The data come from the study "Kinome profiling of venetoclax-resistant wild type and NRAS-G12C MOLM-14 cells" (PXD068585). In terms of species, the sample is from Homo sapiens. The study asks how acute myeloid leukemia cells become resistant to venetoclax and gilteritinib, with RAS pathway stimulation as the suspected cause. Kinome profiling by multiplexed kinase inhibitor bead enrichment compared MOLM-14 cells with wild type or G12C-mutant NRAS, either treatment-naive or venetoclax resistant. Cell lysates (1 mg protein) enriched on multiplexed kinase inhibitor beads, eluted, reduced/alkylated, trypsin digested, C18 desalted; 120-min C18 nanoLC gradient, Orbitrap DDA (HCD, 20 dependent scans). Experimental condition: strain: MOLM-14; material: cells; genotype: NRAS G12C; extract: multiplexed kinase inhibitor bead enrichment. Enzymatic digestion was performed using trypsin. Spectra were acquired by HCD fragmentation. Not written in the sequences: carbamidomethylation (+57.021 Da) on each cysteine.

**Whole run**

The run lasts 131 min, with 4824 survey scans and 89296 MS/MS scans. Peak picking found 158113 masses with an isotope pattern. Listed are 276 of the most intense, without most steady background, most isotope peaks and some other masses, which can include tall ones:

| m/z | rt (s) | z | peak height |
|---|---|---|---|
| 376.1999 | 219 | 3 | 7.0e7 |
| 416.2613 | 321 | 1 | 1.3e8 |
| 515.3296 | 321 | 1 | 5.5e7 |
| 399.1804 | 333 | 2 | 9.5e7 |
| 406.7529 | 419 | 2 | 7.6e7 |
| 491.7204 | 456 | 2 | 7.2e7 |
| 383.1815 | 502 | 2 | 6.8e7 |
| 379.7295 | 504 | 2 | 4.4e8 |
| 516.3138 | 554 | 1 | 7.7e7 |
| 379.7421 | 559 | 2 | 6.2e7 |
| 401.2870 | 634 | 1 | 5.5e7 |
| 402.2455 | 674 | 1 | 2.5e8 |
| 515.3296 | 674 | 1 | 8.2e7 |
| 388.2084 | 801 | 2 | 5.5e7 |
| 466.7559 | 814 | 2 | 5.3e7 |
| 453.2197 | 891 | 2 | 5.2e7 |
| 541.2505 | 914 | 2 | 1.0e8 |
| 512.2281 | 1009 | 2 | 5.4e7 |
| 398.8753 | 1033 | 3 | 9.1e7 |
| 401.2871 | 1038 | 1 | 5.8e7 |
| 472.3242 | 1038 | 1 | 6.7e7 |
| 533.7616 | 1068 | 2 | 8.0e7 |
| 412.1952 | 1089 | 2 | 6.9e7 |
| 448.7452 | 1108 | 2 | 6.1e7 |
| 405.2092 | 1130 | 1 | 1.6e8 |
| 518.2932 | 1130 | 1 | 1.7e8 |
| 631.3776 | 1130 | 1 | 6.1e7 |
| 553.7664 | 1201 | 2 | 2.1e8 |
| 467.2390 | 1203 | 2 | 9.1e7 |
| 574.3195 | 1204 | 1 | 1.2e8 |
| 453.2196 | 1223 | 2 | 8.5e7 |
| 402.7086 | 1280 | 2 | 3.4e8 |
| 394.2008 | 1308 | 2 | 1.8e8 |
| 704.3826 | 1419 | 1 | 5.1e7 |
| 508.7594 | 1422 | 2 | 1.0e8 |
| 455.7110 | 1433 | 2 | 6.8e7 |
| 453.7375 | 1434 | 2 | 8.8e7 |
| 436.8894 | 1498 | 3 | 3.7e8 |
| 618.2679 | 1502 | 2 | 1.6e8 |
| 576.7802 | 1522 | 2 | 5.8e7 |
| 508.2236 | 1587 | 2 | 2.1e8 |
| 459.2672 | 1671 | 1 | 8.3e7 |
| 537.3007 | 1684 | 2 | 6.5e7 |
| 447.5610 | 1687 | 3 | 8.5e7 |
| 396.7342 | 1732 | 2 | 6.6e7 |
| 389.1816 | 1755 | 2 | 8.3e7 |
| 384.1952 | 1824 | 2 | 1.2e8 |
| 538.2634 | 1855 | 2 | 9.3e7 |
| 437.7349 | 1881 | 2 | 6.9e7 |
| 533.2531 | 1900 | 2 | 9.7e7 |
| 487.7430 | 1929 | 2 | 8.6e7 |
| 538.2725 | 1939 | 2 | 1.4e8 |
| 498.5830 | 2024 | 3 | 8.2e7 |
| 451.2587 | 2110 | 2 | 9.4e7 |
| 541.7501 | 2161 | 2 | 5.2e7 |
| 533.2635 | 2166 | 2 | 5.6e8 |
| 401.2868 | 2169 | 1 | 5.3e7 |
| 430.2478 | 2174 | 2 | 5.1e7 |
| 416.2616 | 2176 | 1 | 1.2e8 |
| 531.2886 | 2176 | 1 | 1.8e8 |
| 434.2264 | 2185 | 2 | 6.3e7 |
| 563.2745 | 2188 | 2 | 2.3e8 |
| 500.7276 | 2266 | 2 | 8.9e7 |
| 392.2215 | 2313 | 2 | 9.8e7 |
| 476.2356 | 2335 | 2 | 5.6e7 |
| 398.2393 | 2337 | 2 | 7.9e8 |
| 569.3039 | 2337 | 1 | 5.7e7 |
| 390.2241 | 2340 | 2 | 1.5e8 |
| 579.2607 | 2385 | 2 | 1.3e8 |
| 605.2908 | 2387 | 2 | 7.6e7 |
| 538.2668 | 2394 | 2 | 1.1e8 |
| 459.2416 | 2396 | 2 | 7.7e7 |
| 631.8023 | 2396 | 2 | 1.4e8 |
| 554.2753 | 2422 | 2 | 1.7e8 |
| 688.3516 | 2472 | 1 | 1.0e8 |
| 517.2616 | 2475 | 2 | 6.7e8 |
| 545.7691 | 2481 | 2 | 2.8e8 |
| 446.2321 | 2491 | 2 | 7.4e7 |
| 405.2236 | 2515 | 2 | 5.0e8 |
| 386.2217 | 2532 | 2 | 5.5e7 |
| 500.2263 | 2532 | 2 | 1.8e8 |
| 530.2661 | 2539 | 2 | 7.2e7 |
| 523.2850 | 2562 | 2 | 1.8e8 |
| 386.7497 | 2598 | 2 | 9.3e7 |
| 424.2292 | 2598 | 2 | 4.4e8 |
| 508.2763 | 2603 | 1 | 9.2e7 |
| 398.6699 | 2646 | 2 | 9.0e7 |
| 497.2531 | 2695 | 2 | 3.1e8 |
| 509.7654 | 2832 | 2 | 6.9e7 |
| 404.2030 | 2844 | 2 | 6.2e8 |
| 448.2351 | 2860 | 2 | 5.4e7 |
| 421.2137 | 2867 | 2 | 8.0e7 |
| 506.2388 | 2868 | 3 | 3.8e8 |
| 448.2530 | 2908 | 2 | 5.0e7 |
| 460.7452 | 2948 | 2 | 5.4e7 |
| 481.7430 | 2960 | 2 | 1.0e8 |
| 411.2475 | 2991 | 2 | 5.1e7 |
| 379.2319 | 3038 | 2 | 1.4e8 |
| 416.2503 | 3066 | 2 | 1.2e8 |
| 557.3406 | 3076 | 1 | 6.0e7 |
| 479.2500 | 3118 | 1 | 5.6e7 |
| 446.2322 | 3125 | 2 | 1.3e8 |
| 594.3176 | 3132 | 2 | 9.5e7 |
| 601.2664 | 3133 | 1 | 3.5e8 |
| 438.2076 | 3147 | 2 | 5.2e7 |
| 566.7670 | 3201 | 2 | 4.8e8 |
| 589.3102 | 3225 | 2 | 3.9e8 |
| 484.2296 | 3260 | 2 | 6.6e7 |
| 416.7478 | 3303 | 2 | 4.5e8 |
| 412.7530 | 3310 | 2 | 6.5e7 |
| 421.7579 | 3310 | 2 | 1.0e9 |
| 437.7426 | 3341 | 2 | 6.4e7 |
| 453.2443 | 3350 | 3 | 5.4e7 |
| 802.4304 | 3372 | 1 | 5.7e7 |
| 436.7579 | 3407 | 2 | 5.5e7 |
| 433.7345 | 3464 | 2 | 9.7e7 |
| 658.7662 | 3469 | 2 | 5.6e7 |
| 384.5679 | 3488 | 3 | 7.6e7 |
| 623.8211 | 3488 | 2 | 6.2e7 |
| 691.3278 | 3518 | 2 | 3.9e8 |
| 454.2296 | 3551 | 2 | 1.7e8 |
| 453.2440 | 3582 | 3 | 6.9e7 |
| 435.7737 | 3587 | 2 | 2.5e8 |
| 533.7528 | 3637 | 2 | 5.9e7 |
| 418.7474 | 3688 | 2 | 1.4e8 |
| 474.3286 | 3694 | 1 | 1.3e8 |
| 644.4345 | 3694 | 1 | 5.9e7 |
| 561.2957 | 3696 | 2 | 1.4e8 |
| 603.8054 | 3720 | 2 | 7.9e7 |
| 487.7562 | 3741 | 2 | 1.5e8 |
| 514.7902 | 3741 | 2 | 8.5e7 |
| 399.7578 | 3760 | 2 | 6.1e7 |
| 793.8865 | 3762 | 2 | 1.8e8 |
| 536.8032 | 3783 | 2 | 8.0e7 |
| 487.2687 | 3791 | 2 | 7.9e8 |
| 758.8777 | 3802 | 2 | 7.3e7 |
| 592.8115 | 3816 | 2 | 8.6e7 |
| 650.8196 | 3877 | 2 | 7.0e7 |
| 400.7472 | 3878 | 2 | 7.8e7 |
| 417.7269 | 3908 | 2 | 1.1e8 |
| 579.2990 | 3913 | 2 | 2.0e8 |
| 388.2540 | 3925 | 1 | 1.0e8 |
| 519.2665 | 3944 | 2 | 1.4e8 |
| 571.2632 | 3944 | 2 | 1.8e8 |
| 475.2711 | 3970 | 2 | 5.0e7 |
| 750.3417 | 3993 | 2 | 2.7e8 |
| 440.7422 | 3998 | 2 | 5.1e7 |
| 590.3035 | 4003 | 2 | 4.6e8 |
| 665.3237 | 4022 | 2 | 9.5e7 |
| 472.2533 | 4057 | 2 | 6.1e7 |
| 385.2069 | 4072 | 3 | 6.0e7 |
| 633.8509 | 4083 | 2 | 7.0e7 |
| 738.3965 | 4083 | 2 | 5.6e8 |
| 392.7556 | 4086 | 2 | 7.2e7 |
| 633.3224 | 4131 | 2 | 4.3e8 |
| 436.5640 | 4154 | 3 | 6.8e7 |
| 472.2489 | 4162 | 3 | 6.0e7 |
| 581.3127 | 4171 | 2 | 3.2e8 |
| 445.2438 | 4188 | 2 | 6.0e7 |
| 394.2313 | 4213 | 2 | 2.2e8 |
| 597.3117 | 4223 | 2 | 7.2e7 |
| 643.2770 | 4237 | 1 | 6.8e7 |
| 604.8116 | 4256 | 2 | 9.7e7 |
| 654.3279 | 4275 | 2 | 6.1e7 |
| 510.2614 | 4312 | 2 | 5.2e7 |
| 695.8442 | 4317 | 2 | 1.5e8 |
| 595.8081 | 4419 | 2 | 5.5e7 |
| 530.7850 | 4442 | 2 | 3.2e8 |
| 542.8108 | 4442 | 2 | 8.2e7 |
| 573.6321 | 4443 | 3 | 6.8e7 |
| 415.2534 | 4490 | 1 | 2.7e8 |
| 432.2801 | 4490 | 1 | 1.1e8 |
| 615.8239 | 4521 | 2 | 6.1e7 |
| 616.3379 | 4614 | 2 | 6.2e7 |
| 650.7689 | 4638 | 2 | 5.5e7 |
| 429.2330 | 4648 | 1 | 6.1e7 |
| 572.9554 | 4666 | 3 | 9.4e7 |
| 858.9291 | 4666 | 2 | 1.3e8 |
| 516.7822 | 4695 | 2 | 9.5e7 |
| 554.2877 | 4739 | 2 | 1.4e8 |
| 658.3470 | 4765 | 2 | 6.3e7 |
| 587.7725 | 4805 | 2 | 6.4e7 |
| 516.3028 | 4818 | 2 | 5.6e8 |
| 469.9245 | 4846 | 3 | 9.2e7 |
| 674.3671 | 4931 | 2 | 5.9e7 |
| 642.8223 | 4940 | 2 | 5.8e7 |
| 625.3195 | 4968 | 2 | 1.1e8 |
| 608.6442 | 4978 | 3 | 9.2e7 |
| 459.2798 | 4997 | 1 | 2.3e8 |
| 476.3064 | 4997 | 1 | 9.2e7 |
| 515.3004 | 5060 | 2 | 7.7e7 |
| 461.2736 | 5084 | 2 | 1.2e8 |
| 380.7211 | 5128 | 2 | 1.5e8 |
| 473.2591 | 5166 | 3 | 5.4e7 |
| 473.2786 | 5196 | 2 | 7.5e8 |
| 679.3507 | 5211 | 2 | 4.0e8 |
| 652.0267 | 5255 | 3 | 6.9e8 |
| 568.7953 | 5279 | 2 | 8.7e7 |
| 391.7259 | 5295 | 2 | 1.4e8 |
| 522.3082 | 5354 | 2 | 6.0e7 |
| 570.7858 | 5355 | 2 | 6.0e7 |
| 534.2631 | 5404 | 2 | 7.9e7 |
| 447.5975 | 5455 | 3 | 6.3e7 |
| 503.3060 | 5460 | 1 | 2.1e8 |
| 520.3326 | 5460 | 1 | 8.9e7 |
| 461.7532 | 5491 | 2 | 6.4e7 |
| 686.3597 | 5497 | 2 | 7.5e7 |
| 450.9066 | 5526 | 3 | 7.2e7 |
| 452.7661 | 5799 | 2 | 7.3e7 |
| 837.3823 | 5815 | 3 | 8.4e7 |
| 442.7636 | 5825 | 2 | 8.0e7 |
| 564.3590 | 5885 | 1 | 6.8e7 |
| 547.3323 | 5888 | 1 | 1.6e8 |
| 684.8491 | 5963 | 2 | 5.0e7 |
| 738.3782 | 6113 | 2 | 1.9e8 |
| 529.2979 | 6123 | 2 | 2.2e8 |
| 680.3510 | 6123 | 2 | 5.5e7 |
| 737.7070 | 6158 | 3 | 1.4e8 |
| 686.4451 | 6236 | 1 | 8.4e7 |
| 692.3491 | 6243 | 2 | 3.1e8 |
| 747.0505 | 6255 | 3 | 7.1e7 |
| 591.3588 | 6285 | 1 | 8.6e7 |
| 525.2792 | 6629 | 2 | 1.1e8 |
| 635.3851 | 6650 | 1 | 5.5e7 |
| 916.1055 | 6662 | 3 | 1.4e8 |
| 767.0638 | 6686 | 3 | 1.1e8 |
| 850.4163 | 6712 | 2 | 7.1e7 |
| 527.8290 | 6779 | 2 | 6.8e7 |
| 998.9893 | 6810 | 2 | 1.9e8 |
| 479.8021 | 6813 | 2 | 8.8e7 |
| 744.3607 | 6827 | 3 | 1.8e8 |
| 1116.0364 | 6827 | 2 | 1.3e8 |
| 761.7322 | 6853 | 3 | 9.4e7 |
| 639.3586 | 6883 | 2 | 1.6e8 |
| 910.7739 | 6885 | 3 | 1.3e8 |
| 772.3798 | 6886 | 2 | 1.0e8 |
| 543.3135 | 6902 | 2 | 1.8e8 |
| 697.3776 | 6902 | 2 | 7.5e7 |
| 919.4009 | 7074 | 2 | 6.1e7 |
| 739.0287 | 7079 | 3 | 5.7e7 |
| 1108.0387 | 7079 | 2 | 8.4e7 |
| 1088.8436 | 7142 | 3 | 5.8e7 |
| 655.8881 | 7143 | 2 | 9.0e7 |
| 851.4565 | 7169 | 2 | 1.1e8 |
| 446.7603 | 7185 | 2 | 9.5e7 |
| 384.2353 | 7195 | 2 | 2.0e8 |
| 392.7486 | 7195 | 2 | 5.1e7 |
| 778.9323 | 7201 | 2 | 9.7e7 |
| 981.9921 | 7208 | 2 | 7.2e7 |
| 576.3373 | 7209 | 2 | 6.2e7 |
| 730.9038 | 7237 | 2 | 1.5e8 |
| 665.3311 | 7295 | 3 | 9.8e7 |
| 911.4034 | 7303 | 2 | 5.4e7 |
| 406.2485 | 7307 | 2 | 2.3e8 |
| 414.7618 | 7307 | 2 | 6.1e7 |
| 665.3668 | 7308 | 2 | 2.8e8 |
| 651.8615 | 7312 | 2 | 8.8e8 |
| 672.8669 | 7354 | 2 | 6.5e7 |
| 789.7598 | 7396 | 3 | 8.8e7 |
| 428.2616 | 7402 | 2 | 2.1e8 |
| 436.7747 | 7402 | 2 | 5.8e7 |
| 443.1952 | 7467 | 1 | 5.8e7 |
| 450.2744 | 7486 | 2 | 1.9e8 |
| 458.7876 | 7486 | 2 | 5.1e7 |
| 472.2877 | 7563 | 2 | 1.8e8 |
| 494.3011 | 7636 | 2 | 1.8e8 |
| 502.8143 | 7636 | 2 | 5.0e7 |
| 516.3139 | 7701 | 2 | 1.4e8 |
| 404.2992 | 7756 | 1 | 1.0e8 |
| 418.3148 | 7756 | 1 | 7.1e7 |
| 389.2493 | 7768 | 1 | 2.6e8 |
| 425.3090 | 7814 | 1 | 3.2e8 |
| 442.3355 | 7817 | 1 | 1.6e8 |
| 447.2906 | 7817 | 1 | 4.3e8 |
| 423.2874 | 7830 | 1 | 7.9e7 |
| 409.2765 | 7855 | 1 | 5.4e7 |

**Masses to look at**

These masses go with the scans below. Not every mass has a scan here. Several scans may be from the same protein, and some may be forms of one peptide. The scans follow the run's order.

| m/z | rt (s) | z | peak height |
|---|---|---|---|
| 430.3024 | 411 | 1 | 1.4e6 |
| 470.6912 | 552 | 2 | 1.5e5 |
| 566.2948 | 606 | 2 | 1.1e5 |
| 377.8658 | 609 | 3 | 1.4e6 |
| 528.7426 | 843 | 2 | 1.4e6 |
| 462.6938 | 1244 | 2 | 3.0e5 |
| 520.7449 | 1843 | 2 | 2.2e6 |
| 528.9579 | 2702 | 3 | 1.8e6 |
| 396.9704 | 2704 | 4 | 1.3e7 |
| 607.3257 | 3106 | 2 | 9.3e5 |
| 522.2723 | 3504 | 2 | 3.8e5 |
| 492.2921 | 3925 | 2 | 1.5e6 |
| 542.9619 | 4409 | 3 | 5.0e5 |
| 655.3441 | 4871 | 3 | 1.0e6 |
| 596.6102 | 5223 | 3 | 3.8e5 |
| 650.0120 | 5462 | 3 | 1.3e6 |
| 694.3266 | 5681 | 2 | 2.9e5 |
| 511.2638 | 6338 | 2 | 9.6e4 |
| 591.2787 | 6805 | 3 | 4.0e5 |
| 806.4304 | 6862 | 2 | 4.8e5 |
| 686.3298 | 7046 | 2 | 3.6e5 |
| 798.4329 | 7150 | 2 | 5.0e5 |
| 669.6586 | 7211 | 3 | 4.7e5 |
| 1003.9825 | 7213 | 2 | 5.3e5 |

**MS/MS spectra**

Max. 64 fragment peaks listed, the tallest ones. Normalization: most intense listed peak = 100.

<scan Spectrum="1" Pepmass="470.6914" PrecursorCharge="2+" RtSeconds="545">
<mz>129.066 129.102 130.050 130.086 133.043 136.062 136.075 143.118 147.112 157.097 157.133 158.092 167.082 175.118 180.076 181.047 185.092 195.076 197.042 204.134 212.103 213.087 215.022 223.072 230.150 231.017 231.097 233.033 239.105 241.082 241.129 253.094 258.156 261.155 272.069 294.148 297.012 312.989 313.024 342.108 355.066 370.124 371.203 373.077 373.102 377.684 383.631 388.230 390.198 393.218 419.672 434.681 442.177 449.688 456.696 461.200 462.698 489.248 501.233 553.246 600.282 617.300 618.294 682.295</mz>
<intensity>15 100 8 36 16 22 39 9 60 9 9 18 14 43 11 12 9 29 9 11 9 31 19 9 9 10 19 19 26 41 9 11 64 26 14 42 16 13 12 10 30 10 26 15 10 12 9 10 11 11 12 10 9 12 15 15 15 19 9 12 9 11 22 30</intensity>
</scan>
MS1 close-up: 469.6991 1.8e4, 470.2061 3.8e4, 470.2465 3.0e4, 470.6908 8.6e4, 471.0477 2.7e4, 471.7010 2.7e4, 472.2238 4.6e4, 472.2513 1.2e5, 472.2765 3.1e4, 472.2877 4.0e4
Explained peaks: 129.10 is y1-H2O+; 147.11 is y1+; 294.15 is y2+; 241.08 is b2-H2O+; 130.09 is y1-NH3+; 682.30 is y5+; 618.29 is y5-CH4SO+; 489.25 is y4-CH4SO+; 231.10 is a2+; 133.04 is immonium C(cam); 553.25 is y4+; 393.22 is y3+; 370.12 is b3-H2O+; 230.15 is y2-CH4SO+
Top candidate: EEECVM[Oxidation]K - almost certain, 99%

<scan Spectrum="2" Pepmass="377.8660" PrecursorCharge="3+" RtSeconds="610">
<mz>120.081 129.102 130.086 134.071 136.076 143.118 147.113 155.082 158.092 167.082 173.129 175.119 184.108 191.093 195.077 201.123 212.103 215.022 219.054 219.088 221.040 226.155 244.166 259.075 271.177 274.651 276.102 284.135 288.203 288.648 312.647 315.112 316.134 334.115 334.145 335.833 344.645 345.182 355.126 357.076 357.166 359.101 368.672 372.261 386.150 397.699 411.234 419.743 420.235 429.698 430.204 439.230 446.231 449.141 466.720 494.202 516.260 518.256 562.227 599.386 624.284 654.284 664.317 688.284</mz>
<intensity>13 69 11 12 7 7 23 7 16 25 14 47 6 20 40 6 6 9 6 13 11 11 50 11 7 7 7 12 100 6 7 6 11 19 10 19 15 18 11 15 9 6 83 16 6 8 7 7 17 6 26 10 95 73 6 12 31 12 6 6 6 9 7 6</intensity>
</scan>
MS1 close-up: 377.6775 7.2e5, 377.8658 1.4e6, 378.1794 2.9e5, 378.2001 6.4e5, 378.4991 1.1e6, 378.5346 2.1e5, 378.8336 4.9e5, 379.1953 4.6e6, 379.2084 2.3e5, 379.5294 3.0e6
Explained peaks: 129.10 is y1-H2O+; 244.17 is y2+; 147.11 is y1+; 420.24 is y7-NH3++; 372.26 is y3+; 226.16 is y2-H2O+; 259.08 is b2-NH3+; 130.09 is y1-NH3+; 276.10 is b2+; 419.74 is y7-H2O++; 386.15 is b3-H2O+; 599.39 is y5+; 212.10 is b2-CH4SO+
Top candidate: QM[Oxidation]QENLKPK - highly likely, 90%

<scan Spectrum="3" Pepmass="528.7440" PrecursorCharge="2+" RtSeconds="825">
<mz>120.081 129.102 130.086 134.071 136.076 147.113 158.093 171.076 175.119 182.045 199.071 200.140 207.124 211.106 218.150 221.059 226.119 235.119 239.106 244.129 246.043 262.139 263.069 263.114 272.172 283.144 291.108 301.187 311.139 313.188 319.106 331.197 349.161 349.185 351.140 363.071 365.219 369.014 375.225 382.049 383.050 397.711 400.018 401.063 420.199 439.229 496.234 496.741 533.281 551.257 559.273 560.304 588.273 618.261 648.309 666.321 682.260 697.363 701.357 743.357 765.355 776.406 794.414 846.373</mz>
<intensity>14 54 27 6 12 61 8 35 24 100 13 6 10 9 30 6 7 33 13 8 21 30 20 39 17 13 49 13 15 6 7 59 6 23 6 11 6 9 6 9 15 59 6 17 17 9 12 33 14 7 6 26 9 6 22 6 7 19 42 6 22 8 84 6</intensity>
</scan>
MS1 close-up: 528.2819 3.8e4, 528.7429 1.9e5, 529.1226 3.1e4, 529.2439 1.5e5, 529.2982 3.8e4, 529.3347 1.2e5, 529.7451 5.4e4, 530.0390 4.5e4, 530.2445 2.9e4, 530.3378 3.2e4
Explained peaks: 794.41 is y7+; 147.11 is y1+; 397.71 is y7++; 129.10 is y1-H2O+; 496.74 is parent-CH4SO++; 262.14 is y2+; 130.09 is y1-NH3+; 560.30 is y5+; 349.19 is y6++; 648.31 is int(PHNALD); 263.07 is b2+; 697.36 is y6+; 420.20 is int(PHNA); 533.28 is int(PHNAL); 199.07 is b2-CH4SO+; 244.13 is y2-H2O+; 776.41 is y7-H2O+; 682.26 is b6+; 349.16 is int(PHN); 846.37 is b8-CH4SO+; 618.26 is b6-CH4SO+; 375.23 is y3+
Top candidate: DM[Oxidation]PHNALDK - almost certain, 99%

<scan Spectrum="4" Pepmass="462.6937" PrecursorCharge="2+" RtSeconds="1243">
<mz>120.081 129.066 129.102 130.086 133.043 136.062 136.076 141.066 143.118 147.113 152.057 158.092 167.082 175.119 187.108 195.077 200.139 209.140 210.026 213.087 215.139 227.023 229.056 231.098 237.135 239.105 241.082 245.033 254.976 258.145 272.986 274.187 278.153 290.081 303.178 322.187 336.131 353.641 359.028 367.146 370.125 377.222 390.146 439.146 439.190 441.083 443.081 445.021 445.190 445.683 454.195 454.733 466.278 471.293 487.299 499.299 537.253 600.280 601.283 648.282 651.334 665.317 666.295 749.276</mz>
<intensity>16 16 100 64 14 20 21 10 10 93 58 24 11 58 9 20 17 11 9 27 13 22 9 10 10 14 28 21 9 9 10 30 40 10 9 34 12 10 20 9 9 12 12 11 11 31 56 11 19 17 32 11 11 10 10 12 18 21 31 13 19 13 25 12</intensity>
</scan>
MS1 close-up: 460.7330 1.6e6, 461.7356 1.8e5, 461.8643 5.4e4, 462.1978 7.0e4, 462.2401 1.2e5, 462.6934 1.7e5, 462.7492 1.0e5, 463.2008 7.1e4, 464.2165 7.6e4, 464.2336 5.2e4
Against scan 1, the neutral mass is about 16.00 Da lighter. Shared peaks include that scan's y1+. Moved by the same mass: scan 1's y2+ to 278.15, y3+ to 377.22, y4+ to 537.25, y5+ to 666.30.
Explained peaks: 129.10 is y1-H2O+; 147.11 is y1+; 130.09 is y1-NH3+; 278.15 is y2+; 241.08 is b2-H2O+; 666.30 is y5+; 537.25 is y4+; 133.04 is immonium C(cam); 648.28 is y5-H2O+; 377.22 is y3+; 231.10 is a2+; 370.13 is b3-H2O+
Top candidate: EEECVMK - almost certain, 98%

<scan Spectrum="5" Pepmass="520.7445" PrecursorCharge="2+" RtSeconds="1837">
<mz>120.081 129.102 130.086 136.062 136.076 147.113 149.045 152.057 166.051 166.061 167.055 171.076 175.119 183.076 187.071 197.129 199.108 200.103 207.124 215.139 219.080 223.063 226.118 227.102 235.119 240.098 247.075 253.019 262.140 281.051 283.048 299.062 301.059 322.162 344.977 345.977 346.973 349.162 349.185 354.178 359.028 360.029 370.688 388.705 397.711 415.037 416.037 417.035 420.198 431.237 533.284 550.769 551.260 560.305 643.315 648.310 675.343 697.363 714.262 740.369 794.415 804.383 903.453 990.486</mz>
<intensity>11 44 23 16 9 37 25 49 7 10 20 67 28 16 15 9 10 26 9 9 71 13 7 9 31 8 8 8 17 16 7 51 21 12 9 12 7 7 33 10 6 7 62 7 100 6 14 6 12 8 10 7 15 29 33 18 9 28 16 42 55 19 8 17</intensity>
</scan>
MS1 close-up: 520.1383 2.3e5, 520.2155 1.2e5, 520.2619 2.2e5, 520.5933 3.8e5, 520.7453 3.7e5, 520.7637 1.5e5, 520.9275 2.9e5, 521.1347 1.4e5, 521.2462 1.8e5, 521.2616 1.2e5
Against scan 3, this peptide measures about 16.00 Da lighter. Shared peaks include scan 3's y1+, y2+, y5+, y6+, y6++, y7+ and y7++. Moved by the same mass: that scan's b2+ to 247.08.
Explained peaks: 397.71 is y7++; 219.08 is a2+; 794.42 is y7+; 129.10 is y1-H2O+; 147.11 is y1+; 349.19 is y6++; 560.31 is y5+; 697.36 is y6+; 130.09 is y1-NH3+; 648.31 is int(PHNALD); 262.14 is y2+; 420.20 is int(PHNA); 533.28 is int(PHNAL); 247.08 is b2+; 388.71 is y7-H2O++; 349.16 is int(PHN)
Top candidate: DMPHNALDK - almost certain, 99%

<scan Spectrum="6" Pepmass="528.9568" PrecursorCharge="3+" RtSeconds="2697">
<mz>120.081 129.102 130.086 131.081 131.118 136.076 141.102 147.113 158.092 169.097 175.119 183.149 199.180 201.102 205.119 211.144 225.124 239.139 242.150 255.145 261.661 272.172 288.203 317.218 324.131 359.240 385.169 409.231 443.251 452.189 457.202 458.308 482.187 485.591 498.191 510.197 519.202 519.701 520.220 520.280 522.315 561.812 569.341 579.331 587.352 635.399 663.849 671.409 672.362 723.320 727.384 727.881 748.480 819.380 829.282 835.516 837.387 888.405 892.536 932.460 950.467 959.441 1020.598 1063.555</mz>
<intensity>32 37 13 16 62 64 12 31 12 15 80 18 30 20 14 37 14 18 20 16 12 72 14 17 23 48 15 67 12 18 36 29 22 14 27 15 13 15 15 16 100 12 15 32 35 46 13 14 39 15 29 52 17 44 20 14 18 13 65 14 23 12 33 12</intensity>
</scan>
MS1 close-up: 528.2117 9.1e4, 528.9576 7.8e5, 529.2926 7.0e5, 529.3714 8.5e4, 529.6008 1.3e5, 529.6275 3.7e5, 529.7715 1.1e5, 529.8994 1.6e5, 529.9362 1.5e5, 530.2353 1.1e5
Explained peaks: 522.32 is y4+; 175.12 is y1+; 272.17 is y2+; 409.23 is y3+; 892.54 is y8+; 727.88 is y13-NH3++; 635.40 is y5+; 819.38 is b8-H2O+; 672.36 is y12++; 1020.60 is y9+; 579.33 is y10++; 727.38 is y13-H2O++; 950.47 is b9+; 324.13 is int(GEH); 242.15 is b2+; 837.39 is b8+; 452.19 is int(QGEH); 748.48 is y6+; 255.15 is y2-NH3+; 835.52 is y7+; 225.12 is b2-NH3+; 205.12 is y3++; 932.46 is b9-H2O+; 663.85 is y12-NH3++; 1063.56 is b10+; 158.09 is y1-NH3+; 261.66 is y4++
Top candidate: LQGEHQGSLIIHPR - almost certain, 99%

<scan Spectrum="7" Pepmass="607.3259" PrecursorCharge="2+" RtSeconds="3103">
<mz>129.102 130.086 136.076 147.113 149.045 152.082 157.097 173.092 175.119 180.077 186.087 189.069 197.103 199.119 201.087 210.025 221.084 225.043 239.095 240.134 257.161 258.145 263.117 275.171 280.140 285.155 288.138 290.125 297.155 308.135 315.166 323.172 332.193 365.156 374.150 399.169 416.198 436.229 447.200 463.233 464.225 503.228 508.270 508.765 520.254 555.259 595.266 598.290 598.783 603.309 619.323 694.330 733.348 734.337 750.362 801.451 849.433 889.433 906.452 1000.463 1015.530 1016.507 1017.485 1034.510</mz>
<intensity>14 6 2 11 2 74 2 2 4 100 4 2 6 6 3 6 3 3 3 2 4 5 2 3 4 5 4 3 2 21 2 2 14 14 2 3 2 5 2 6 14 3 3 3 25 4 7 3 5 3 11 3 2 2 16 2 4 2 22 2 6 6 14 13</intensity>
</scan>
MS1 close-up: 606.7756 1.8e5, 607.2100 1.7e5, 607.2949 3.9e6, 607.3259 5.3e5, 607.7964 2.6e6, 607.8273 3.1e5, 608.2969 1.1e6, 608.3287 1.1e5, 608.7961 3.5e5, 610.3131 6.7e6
Explained peaks: none made
Top candidate: unknown

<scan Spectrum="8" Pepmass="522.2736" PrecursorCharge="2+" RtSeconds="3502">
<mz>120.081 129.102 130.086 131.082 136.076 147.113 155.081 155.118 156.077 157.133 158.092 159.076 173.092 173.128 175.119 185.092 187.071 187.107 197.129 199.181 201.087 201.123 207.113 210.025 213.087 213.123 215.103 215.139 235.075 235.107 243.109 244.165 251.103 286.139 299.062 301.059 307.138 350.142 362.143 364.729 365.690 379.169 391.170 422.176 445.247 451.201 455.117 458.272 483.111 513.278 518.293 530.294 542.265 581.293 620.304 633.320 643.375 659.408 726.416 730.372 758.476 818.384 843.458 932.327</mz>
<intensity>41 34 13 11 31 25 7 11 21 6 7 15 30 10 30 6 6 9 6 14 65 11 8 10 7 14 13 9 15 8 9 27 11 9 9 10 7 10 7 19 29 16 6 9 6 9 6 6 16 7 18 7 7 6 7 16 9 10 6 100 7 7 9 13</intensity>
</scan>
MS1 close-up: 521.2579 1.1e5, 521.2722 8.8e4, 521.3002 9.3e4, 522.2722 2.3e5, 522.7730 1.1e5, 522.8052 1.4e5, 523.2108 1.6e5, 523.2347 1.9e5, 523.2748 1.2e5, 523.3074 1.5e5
Explained peaks: 730.37 is y6+; 201.09 is b2+; 175.12 is y1+; 173.09 is a2+; 365.69 is y6++; 518.29 is y4+; 633.32 is y5+; 843.46 is y7+; 158.09 is y1-NH3+
Top candidate: AEIPDETLR - almost certain, 99%

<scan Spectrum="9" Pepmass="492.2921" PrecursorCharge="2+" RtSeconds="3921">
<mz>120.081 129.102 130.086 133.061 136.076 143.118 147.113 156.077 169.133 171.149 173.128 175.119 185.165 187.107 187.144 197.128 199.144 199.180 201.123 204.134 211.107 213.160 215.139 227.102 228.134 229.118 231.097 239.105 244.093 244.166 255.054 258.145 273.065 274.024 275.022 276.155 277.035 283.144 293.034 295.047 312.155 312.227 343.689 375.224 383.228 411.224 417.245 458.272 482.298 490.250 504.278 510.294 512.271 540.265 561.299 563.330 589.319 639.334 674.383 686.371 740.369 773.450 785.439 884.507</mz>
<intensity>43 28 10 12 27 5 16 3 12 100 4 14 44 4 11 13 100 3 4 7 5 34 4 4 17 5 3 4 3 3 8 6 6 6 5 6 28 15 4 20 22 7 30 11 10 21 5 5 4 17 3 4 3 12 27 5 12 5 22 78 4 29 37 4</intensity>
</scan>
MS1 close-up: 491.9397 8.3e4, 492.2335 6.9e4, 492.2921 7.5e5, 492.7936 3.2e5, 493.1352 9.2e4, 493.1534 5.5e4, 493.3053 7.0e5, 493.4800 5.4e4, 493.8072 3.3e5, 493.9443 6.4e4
Explained peaks: 171.15 is a2+; 199.14 is b2+; 686.37 is y6+; 785.44 is y7+; 343.69 is y6++; 129.10 is y1-H2O+; 312.16 is int(PVD); 411.22 is int(VPVD); 490.25 is y4+; 147.11 is y1+; 197.13 is int(VP); 169.13 is int(VP-CO); 589.32 is y5+; 540.27 is int(PVDVE); 375.22 is y3+; 130.09 is y1-NH3+; 276.16 is y2+; 258.15 is y2-H2O+; 211.11 is int(VE-H2O); 229.12 is int(VE); 201.12 is int(VE-CO); 884.51 is y8+
Top candidate: VVVPVDVEK - almost certain, 99%

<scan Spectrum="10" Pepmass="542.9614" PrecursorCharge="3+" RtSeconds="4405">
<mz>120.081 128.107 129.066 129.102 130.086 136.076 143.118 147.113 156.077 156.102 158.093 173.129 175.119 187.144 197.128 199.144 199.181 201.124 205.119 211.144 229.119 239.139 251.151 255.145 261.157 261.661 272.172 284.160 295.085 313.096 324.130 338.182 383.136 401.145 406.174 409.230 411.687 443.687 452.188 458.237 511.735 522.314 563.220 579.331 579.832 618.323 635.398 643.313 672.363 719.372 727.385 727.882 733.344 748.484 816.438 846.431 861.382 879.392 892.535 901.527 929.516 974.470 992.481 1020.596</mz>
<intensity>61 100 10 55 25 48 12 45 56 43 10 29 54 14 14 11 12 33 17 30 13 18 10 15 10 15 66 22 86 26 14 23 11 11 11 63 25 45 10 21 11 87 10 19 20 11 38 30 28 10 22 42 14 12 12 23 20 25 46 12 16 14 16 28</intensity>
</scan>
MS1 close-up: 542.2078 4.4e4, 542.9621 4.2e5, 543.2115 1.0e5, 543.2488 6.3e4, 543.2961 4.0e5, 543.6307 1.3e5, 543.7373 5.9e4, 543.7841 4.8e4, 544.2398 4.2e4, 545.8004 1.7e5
Compared with scan 6, the neutral mass is about 42.01 Da heavier. Shared peaks include that scan's y4+, y4++, y5+, y6+, y8+, y9+, y10++ and y12++. Moved by the same mass: that scan's b2+ to 284.16, b8+ to 879.39, b9+ to 992.48.
Explained peaks: 128.11 is a1+; 522.31 is y4+; 272.17 is y2+; 409.23 is y3+; 175.12 is y1+; 892.54 is y8+; 156.10 is b1+; 727.88 is y13-NH3++; 635.40 is y5+; 201.12 is int(SL); 173.13 is int(SL-CO); 672.36 is y12++; 1020.60 is y9+; 879.39 is b8+; 284.16 is b2+; 727.39 is y13-H2O++; 579.83 is y10++ iso1; 861.38 is b8-H2O+; 579.33 is y10++; 205.12 is y3++; 992.48 is b9+; 255.15 is y2-NH3+; 261.66 is y4++; 324.13 is int(GEH); 974.47 is b9-H2O+; 748.48 is y6+; 158.09 is y1-NH3+; 251.15 is int(IH); 452.19 is int(QGEH)
Top candidate: [Acetyl]-LQGEHQGSLIIHPR - highly likely, 90%

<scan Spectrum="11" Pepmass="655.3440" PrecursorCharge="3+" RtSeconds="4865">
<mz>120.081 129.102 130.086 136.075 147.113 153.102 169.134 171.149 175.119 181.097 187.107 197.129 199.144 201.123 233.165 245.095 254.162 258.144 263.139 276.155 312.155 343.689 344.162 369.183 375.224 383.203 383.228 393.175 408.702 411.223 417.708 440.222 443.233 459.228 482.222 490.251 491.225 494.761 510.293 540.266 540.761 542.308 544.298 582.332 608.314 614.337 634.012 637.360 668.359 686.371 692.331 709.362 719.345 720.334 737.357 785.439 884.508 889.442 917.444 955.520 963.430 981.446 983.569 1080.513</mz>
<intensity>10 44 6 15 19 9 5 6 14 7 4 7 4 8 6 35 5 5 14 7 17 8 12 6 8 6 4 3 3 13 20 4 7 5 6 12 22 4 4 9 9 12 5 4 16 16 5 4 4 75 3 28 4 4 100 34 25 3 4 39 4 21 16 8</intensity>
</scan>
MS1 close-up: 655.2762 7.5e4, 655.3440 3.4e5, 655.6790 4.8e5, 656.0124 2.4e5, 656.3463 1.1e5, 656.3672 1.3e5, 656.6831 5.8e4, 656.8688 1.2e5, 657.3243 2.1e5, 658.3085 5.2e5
Relative to scan 9, the neutral mass is about 980.44 Da heavier. The peaks in common include that scan's y1+, y2+, y3+, y4+, y6+, y6++, y7+ and y8+.
Explained peaks: 737.36 is b7+; 686.37 is y6+; 129.10 is y1-H2O+; 245.10 is int(PM[Oxidation]); 785.44 is y7+; 709.36 is a7+; 884.51 is y8+; 491.23 is b9++; 981.45 is b9+; 417.71 is b8++; 147.11 is y1+; 312.16 is int(PVD); 608.31 is b6+; 983.57 is y9+; 614.34 is y11++; 411.22 is int(VPVD); 490.25 is y4+; 344.16 is int(PM[Oxidation]V); 540.76 is b10++; 540.27 is int(PVDVE); 343.69 is y6++; 1080.51 is b10+; 375.22 is y3+; 197.13 is int(VP); 276.16 is y2+; 443.23 is int(PM[Oxidation]VV); 369.18 is b7++; 171.15 is int(VV-CO); 383.20 is b3+; 130.09 is y1-NH3+; 482.22 is b9-H2O++; 258.14 is y2-H2O+; 254.16 is b2+; 169.13 is int(VP-CO); 634.01 is parent-CH4SO+++; 917.44 is b9-CH4SO+; 199.14 is int(VV); 719.35 is b7-H2O+; 963.43 is b9-H2O+; 668.36 is y6-H2O+; 582.33 is y11-CH4SO++; 720.33 is b7-NH3+; 440.22 is b4+; 408.70 is b8-H2O++
Top candidate: RPEGPAEPM[Oxidation]VVVPVDVEK - almost certain, 99%

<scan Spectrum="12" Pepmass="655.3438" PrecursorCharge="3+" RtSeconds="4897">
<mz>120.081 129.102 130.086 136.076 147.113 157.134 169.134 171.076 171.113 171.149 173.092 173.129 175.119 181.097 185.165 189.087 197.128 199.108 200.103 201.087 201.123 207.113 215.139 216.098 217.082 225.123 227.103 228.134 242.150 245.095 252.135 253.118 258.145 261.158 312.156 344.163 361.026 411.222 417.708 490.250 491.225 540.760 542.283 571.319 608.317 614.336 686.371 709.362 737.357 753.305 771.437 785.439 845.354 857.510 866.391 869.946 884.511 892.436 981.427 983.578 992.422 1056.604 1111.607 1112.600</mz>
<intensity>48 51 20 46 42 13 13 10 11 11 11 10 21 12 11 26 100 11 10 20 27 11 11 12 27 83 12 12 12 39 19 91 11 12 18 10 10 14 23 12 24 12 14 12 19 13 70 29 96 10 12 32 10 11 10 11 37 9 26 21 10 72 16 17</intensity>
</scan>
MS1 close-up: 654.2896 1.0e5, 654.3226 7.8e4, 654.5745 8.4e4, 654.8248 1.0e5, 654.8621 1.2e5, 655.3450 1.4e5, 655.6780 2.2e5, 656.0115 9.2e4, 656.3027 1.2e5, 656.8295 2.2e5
Same precursor as scan 11. Shared peaks include that scan's b10++, y1+, y4+, y6+, y7+, y8+, y9+ and y11++.
Explained peaks: 737.36 is b7+; 686.37 is y6+; 129.10 is y1-H2O+; 147.11 is y1+; 884.51 is y8+; 785.44 is y7+; 709.36 is a7+; 491.23 is b9++; 417.71 is b8++; 983.58 is y9+; 130.09 is y1-NH3+; 608.32 is b6+; 312.16 is int(PVD); 1112.60 is y10-H2O+; 411.22 is int(VPVD); 614.34 is y11++; 490.25 is y4+; 540.76 is b10++; 258.15 is y2-H2O+; 344.16 is int(PM[Oxidation]V)
Top candidate: RPEGPAEPM[Oxidation]VVVPVDVEK - almost certain, 99%

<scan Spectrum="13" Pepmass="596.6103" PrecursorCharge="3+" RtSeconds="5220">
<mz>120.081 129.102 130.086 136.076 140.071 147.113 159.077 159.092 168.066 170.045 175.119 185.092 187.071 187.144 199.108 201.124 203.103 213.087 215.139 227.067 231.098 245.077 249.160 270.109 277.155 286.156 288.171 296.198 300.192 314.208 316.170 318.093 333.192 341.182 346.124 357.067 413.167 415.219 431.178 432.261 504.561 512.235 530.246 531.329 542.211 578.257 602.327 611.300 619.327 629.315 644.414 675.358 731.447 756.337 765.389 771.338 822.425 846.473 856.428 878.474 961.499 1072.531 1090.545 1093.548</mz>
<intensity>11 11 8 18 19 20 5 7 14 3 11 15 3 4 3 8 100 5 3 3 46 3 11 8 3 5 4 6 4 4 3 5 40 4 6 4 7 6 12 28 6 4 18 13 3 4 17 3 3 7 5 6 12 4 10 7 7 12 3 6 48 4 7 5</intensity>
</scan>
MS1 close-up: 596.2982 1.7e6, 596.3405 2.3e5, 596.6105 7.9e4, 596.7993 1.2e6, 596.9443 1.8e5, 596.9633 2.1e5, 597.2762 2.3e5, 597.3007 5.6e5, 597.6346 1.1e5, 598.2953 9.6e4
Explained peaks: 136.08 is immonium Y; 175.12 is y1+; 249.16 is a2+; 120.08 is immonium F; 504.56 is y12+++; 512.24 is y8++; 756.34 is y12++; 277.16 is b2+
Top candidate: YLPEDFM[Oxidation]ESLKEDR - about even, 60%; anything else - about even, 40%
Looks chimeric with: TEDDSLVVWK, 2+, precursor 596.30. Ions: 147.11 is y1+; 231.10 is b2+; 333.19 is y2+; 346.12 is b3+; 432.26 is y3+; 531.33 is y4+; 644.41 is y5+; 731.45 is y6+; 846.47 is y7+; 961.50 is y8+; 1090.55 is y9+

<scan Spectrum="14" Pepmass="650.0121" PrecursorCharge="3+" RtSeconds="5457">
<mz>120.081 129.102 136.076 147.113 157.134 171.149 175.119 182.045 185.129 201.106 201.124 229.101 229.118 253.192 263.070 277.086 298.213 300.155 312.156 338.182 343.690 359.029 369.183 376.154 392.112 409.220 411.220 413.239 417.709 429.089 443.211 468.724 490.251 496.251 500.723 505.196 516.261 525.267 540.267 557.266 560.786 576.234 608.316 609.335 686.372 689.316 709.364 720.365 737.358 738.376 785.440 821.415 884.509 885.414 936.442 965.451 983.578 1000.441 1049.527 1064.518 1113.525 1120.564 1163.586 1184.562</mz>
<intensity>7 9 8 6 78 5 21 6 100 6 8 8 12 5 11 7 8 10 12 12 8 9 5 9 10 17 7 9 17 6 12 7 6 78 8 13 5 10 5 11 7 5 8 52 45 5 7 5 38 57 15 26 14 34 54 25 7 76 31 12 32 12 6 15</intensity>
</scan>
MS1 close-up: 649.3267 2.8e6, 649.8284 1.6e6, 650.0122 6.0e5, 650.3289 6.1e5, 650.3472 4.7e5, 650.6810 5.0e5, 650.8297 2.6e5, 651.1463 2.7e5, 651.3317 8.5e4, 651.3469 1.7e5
Compared with scan 12, the neutral mass is about 16.00 Da lighter. The peaks in common include scan 12's b7+, b8++, y1+, y4+, y6+, y7+, y8+ and y9+.
Explained peaks: 686.37 is y6+; 737.36 is b7+; 965.45 is b9+; 417.71 is b8++; 785.44 is y7+; 884.51 is y8+; 1064.52 is b10+; 129.10 is y1-H2O+; 608.32 is b6+; 343.69 is y6++; 709.36 is a7+; 983.58 is y9+; 490.25 is y4+; 147.11 is y1+; 1163.59 is b11+; 369.18 is b7++
Top candidate: RPEGPAEPMVVVPVDVEK - almost certain, 99%
Looks chimeric with: LALDM[Oxidation]EISAYR, 2+, precursor 649.33. Ions: 175.12 is y1+; 185.13 is b2+; 298.21 is b3+; 338.18 is y2+; 409.22 is y3+; 413.24 is b4+; 496.25 is y4+; 609.34 is y5+; 689.32 is b6+; 738.38 is y6+; 885.41 is y7+; 1000.44 is y8+; 1113.53 is y9+; 1184.56 is y10+

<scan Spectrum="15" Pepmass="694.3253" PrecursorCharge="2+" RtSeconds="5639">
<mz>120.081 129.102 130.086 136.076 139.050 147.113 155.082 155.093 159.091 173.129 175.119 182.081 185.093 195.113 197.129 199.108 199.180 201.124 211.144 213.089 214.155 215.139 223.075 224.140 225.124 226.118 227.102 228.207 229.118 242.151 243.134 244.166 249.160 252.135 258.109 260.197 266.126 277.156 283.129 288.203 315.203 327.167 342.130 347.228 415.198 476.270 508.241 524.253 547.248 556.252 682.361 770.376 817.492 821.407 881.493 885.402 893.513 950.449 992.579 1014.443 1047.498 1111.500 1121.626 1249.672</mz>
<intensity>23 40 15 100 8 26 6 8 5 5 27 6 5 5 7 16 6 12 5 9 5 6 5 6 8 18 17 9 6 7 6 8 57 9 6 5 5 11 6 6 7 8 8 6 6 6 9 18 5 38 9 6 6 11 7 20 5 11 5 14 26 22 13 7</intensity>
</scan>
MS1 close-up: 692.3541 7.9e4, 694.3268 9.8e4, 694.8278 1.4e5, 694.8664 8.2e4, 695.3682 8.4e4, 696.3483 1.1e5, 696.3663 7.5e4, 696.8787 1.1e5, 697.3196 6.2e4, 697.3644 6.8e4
Explained peaks: 136.08 is immonium Y; 249.16 is a2+; 129.10 is y1-H2O+; 556.25 is y9++; 1047.50 is y9-CH4SO+; 147.11 is y1+; 120.08 is immonium F; 1111.50 is y9+; 885.40 is y7+; 524.25 is y9-CH4SO++; 227.10 is int(PE); 199.11 is int(PE-CO); 130.09 is y1-NH3+; 1014.44 is y8+; 201.12 is int(SL); 277.16 is b2+; 950.45 is y8-CH4SO+; 821.41 is y7-CH4SO+; 342.13 is int(PED); 347.23 is y3+; 770.38 is y6+; 476.27 is y4+; 260.20 is y2+; 547.25 is y9-H2O++; 211.14 is int(LP); 173.13 is int(SL-CO)
Top candidate: YLPEDFM[Oxidation]ESLK - almost certain, 99%

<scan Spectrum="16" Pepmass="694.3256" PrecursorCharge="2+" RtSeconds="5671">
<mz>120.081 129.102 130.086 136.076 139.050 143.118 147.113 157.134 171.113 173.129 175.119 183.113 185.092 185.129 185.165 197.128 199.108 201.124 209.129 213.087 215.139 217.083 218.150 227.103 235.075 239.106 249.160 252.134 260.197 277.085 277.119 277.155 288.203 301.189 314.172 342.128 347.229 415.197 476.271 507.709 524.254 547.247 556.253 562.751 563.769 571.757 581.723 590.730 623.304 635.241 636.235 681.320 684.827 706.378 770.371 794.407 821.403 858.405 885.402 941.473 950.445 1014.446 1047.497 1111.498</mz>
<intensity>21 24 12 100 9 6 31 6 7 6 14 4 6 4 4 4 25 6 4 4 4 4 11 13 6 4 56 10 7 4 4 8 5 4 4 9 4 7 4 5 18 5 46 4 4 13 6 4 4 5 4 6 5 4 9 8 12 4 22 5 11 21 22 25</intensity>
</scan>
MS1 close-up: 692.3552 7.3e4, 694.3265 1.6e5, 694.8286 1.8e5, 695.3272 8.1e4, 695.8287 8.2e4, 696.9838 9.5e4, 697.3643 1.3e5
The same precursor as scan 15. Recurring here: scan 15's y2+, y3+, y4+, y6+, y7+, y8+, y9+ and y9++.
Explained peaks: 136.08 is immonium Y; 249.16 is a2+; 556.25 is y9++; 147.11 is y1+; 199.11 is int(PE-CO); 1111.50 is y9+; 129.10 is y1-H2O+; 1047.50 is y9-CH4SO+; 885.40 is y7+; 1014.45 is y8+; 120.08 is immonium F; 524.25 is y9-CH4SO++; 227.10 is int(PE); 821.40 is y7-CH4SO+; 130.09 is y1-NH3+; 950.45 is y8-CH4SO+; 342.13 is int(PED); 770.37 is y6+; 277.16 is b2+; 260.20 is y2+; 201.12 is int(SL); 173.13 is int(SL-CO); 547.25 is y9-H2O++; 347.23 is y3+; 636.24 is int(PEDFM[Oxidation]); 476.27 is y4+; 277.09 is int(M[Oxidation]E); 706.38 is y6-CH4SO+; 623.30 is y5+; 183.11 is int(SL-H2O); 217.08 is int(ES)
Top candidate: YLPEDFM[Oxidation]ESLK - almost certain, 99%

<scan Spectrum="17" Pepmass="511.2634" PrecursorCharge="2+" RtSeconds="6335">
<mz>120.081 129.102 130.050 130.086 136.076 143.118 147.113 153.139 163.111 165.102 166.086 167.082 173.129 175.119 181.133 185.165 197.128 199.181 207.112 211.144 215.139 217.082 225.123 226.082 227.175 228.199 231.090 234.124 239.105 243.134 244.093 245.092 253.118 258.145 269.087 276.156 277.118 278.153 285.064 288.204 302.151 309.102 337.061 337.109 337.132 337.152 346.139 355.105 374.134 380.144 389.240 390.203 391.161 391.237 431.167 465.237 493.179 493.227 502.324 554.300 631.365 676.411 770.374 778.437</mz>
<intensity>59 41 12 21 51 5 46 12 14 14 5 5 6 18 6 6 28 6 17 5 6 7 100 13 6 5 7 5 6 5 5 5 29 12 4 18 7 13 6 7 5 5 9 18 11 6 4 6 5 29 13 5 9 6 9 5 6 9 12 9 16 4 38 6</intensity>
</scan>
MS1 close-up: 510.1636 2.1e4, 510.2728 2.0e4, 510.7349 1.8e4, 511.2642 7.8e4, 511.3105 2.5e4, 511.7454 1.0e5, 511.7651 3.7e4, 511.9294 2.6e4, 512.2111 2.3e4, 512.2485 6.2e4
Explained peaks: 120.08 is immonium F; 147.11 is y1+; 129.10 is y1-H2O+; 130.09 is y1-NH3+; 276.16 is y2+; 631.37 is y5+; 226.08 is b2-H2O+; 389.24 is y3+; 258.15 is y2-H2O+; 502.32 is y4+; 130.05 is b1+; 391.16 is b3+; 778.44 is y6+; 390.20 is int(FEL); 244.09 is b2+; 374.13 is b3-NH3+
Top candidate: [Acetyl]-SNFELLEK - highly likely, 90%

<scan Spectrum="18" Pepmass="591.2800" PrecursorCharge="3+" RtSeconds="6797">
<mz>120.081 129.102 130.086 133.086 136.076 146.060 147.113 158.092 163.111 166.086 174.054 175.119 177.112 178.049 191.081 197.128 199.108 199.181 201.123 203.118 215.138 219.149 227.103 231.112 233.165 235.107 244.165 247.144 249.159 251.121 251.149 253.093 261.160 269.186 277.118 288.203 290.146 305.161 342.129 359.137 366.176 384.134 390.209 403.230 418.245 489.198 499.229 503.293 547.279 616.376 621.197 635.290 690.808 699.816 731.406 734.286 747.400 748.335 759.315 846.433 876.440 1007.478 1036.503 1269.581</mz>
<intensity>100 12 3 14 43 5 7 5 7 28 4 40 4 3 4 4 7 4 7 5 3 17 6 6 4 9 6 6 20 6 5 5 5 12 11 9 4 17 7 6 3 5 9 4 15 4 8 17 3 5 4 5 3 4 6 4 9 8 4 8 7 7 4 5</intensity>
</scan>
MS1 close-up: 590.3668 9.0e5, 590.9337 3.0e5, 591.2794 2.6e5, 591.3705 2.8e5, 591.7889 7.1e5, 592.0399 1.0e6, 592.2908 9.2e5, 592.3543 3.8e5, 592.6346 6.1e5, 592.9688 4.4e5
Against scan 16, the neutral mass is about 384.18 Da heavier. Moved by the same mass, divided by the ion's charge: that scan's y5+ to 1007.48 (y8+ here), y7+ to 1269.58 (y10+ here), y9++ to 748.34 (y12++ here).
Explained peaks: 120.08 is immonium F; 136.08 is immonium Y; 175.12 is y1+; 249.16 is a2+; 747.40 is y6+; 748.34 is y12++; 499.23 is y12+++; 199.11 is int(PE-CO); 876.44 is y7+; 201.12 is int(SL); 1007.48 is y8+; 342.13 is int(PED); 227.10 is int(PE); 158.09 is y1-NH3+; 635.29 is y10++; 1269.58 is y10+; 699.82 is y11++; 489.20 is int(PEDF); 290.15 is y2+; 690.81 is y11-H2O++; 547.28 is y4+
Top candidate: YLPEDFMESLKEDR - almost certain, 99%

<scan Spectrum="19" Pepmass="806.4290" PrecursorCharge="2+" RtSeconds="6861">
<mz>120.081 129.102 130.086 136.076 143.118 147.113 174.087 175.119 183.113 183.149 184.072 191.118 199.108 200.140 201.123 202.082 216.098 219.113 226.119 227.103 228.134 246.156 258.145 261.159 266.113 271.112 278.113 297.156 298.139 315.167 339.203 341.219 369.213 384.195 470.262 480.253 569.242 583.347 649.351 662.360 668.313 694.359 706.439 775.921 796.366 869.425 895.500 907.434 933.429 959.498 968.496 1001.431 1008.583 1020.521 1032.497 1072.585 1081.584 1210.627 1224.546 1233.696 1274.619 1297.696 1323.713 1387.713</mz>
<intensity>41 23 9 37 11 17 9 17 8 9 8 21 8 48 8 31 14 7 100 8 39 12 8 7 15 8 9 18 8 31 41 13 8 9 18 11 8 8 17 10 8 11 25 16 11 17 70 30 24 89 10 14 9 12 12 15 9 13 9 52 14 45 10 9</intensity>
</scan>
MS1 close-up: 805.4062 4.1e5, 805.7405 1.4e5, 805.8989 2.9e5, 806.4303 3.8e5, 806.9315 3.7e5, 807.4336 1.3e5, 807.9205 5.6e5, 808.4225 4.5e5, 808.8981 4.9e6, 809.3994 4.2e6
Explained peaks: 959.50 is y8+; 895.50 is y8-CH4SO+; 1233.70 is y11-CH4SO+; 1297.70 is y11+; 339.20 is int(LPQ); 202.08 is b2+; 315.17 is b3+; 297.16 is b3-H2O+; 470.26 is int(LNLE); 649.35 is y11++; 175.12 is y1+; 1072.59 is y9+; 341.22 is int(LNL); 246.16 is y2+; 480.25 is y8++; 1008.58 is y9-CH4SO+; 174.09 is a2+; 184.07 is b2-H2O+; 298.14 is b3-NH3+
Top candidate: NSLPQIPM[Oxidation]LNLEAR - highly likely, 90%

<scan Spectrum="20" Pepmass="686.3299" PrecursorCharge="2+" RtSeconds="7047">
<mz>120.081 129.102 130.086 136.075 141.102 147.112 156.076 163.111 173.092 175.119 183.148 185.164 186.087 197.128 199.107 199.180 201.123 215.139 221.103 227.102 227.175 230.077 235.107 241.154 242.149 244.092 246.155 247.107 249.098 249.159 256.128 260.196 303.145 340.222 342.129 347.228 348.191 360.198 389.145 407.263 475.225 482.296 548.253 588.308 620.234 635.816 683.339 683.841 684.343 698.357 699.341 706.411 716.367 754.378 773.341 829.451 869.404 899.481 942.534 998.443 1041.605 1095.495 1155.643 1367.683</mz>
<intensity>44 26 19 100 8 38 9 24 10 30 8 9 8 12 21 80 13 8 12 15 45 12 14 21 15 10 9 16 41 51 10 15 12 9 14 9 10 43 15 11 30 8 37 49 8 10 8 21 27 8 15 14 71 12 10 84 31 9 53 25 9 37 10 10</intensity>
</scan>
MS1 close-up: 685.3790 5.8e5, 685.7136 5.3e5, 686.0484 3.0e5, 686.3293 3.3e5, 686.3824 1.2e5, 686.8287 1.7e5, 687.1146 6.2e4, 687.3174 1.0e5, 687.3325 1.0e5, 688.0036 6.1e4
Against scan 15, the neutral mass is about 15.99 Da lighter. Recurring here: scan 15's y1+, y2+ and y3+. Moved by the same mass, divided by the ion's charge: scan 15's y6+ to 754.38, y7+ to 869.40, y8+ to 998.44, y9+ to 1095.50, y9++ to 548.25.
Explained peaks: 136.08 is immonium Y; 249.16 is a2+; 120.08 is immonium F; 147.11 is y1+; 1095.50 is y9+; 548.25 is y9++; 869.40 is y7+; 129.10 is y1-H2O+; 998.44 is y8+; 130.09 is y1-NH3+; 260.20 is y2+; 342.13 is int(PED); 754.38 is y6+; 347.23 is y3+; 620.23 is int(PEDFM)
Top candidate: YLPEDFMESLK - almost certain, 99%
Looks chimeric with: ILTATVDNANVLLQIDNAR, 3+, precursor 685.38. Ions: 175.12 is y1+; 227.18 is b2+; 246.16 is y2+; 360.20 is y3+; 475.23 is y4+; 588.31 is y5+; 716.37 is y6+; 829.45 is y7+; 899.48 is b9+; 942.53 is y8+; 1041.61 is y9+; 1155.64 is y10+

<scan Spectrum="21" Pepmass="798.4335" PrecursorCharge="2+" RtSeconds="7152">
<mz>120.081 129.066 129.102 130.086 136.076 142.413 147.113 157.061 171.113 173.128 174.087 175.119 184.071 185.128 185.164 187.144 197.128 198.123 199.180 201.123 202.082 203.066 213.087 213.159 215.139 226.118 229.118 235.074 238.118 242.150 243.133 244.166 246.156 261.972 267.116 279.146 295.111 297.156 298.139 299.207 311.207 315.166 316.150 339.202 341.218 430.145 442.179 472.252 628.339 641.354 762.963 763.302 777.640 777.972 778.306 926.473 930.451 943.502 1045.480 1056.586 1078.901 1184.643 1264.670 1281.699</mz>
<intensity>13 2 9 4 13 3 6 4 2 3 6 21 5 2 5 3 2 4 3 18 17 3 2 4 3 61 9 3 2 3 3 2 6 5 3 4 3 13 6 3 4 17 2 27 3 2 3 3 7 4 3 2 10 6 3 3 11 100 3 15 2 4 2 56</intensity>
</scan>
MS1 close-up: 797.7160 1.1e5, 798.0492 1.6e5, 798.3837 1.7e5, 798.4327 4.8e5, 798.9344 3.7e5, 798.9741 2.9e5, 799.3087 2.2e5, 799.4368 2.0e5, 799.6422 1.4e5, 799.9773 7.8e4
Against scan 19, this peptide measures about 15.99 Da lighter. The peaks in common include scan 19's b2+, b3+, y1+ and y2+. Moved by the same mass, divided by the ion's charge: scan 19's y8+ to 943.50, y8++ to 472.25, y9+ to 1056.59, y11+ to 1281.70, y11++ to 641.35.
Explained peaks: 943.50 is y8+; 226.12 is int(PQ); 1281.70 is y11+; 339.20 is int(LPQ); 175.12 is y1+; 201.12 is int(SL); 202.08 is b2+; 315.17 is b3+; 1056.59 is y9+; 297.16 is b3-H2O+; 298.14 is b3-NH3+; 246.16 is y2+; 174.09 is a2+; 184.07 is b2-H2O+; 641.35 is y11++; 1184.64 is y10+; 198.12 is int(PQ-CO); 341.22 is int(LNL); 215.14 is int(LE-CO); 472.25 is y8++; 242.15 is int(QI); 926.47 is y8-NH3+; 243.13 is int(LE); 173.13 is int(SL-CO); 1264.67 is y11-NH3+
Top candidate: NSLPQIPMLNLEAR - almost certain, 99%

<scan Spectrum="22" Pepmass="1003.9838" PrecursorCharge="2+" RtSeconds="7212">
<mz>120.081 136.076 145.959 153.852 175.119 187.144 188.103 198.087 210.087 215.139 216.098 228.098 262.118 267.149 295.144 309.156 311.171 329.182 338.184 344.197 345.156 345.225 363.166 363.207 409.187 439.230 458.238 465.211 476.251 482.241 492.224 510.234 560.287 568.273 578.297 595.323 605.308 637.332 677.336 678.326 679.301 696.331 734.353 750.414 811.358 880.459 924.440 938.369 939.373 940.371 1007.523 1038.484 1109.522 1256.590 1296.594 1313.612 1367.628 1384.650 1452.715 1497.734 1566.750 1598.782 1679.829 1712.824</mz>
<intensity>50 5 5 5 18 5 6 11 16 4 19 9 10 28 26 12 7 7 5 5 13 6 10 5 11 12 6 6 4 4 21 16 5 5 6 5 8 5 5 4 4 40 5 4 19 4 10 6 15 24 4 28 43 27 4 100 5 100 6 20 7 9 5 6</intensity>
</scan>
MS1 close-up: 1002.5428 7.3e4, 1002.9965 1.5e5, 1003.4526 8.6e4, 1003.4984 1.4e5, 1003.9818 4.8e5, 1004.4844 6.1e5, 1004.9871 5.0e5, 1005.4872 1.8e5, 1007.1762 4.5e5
Explained peaks: 1313.61 is y11+; 1384.65 is y12+; 120.08 is immonium F; 1109.52 is y9+; 696.33 is y5+; 267.15 is a2+; 1038.48 is y8+; 1256.59 is y10+; 295.14 is b2+; 492.22 is b4-H2O+; 1497.73 is y13+; 811.36 is y6+; 216.10 is int(NT); 175.12 is y1+; 510.23 is b4+; 345.16 is int(FNT-H2O); 439.23 is y3+; 409.19 is b3+; 198.09 is int(NT-H2O); 924.44 is y7+; 363.17 is int(FNT); 262.12 is int(FN); 1598.78 is y14+; 605.31 is b5-H2O+; 329.18 is int(NTL); 311.17 is int(NTL-H2O); 1712.82 is y15+; 188.10 is int(NT-CO); 1367.63 is y12-NH3+; 136.08 is immonium Y; 187.14 is int(TL-CO); 568.27 is y4+; 338.18 is y2+; 677.34 is b6-NH3+; 734.35 is b7-NH3+; 482.24 is a4+; 679.30 is y5-NH3+; 476.25 is int(FNTL); 215.14 is int(TL); 678.33 is y5-H2O+; 1296.59 is y11-NH3+
Top candidate: FFNTLAGFANIDQETYR - almost certain, 99%

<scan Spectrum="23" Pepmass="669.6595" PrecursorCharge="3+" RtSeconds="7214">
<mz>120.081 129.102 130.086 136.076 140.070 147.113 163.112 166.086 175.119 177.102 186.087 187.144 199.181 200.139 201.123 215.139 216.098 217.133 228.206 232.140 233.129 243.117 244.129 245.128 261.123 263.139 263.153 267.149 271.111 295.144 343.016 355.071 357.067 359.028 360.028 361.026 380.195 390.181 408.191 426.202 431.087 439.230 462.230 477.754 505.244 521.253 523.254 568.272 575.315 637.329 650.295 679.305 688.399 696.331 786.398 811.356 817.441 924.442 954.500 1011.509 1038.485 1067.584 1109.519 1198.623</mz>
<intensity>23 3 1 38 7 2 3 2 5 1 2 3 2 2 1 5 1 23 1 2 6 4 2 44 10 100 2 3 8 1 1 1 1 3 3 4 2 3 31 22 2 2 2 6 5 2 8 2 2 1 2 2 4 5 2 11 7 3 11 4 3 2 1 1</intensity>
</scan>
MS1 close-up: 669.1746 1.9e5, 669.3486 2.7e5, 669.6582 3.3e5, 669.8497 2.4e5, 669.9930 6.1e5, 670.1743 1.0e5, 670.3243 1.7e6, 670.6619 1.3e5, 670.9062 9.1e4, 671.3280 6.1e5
Same neutral mass as scan 22, in a different charge state and at about the same time. Recurring here: scan 22's y1+, y3+, y4+, y5+, y6+, y7+, y8+ and y9+.
Explained peaks: 136.08 is immonium Y; 120.08 is immonium F; 811.36 is y6+; 696.33 is y5+; 175.12 is y1+; 267.15 is a2+; 1038.49 is y8+; 924.44 is y7+; 568.27 is y4+; 439.23 is y3+; 679.31 is y5-NH3+; 1109.52 is y9+; 295.14 is b2+
Top candidate: FFNTLAGFANIDQETYR - almost certain, 99%

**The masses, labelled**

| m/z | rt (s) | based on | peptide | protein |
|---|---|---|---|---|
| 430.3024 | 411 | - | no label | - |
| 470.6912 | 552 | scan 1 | EEECVM[Oxidation]K | PTK2B |
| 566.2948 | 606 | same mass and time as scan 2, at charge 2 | QM[Oxidation]QENLKPK | PTK2B |
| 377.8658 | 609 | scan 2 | QM[Oxidation]QENLKPK | PTK2B |
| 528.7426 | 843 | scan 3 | DM[Oxidation]PHNALDK | PTK2B |
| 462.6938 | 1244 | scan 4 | EEECVMK | PTK2B |
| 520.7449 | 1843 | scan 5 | DMPHNALDK | PTK2B |
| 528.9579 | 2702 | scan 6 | LQGEHQGSLIIHPR | PTK2B |
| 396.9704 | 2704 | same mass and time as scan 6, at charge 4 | LQGEHQGSLIIHPR | PTK2B |
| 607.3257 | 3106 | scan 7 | no label | - |
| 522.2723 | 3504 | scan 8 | AEIPDETLR | PTK2B |
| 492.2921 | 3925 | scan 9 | VVVPVDVEK | PTK2B |
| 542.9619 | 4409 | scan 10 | [Acetyl]-LQGEHQGSLIIHPR | PTK2B |
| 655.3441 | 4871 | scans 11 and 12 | RPEGPAEPM[Oxidation]VVVPVDVEK | PTK2B |
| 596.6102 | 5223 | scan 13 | YLPEDFM[Oxidation]ESLKEDR (uncertain) | PTK2B, if the peptide is right |
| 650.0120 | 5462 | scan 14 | RPEGPAEPMVVVPVDVEK | PTK2B |
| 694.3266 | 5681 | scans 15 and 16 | YLPEDFM[Oxidation]ESLK | PTK2B |
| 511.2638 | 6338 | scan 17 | [Acetyl]-SNFELLEK | PTK2B |
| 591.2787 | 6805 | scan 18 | YLPEDFMESLKEDR | PTK2B |
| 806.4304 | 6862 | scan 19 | NSLPQIPM[Oxidation]LNLEAR | PTK2B |
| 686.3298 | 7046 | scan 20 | YLPEDFMESLK | PTK2B |
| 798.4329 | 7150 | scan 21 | NSLPQIPMLNLEAR | PTK2B |
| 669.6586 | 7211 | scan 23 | FFNTLAGFANIDQETYR | PTK2B |
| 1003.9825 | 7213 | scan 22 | FFNTLAGFANIDQETYR | PTK2B |

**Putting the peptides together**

- Scans 1, 2, 3, 4, 5, 6, 8, 9, 10, 11, 12, 14, 15, 16, 17, 18, 19, 20, 21, 22 and 23: 12 peptides of Protein-tyrosine kinase 2-beta (PTK2B, Q14289). These scans cover residues 18-35, 135-148, 189-197, 199-206, 217-225, 243-266, 354-367, 374-387 and 403-411 of its 1009 residues. Scan 13 may belong here too.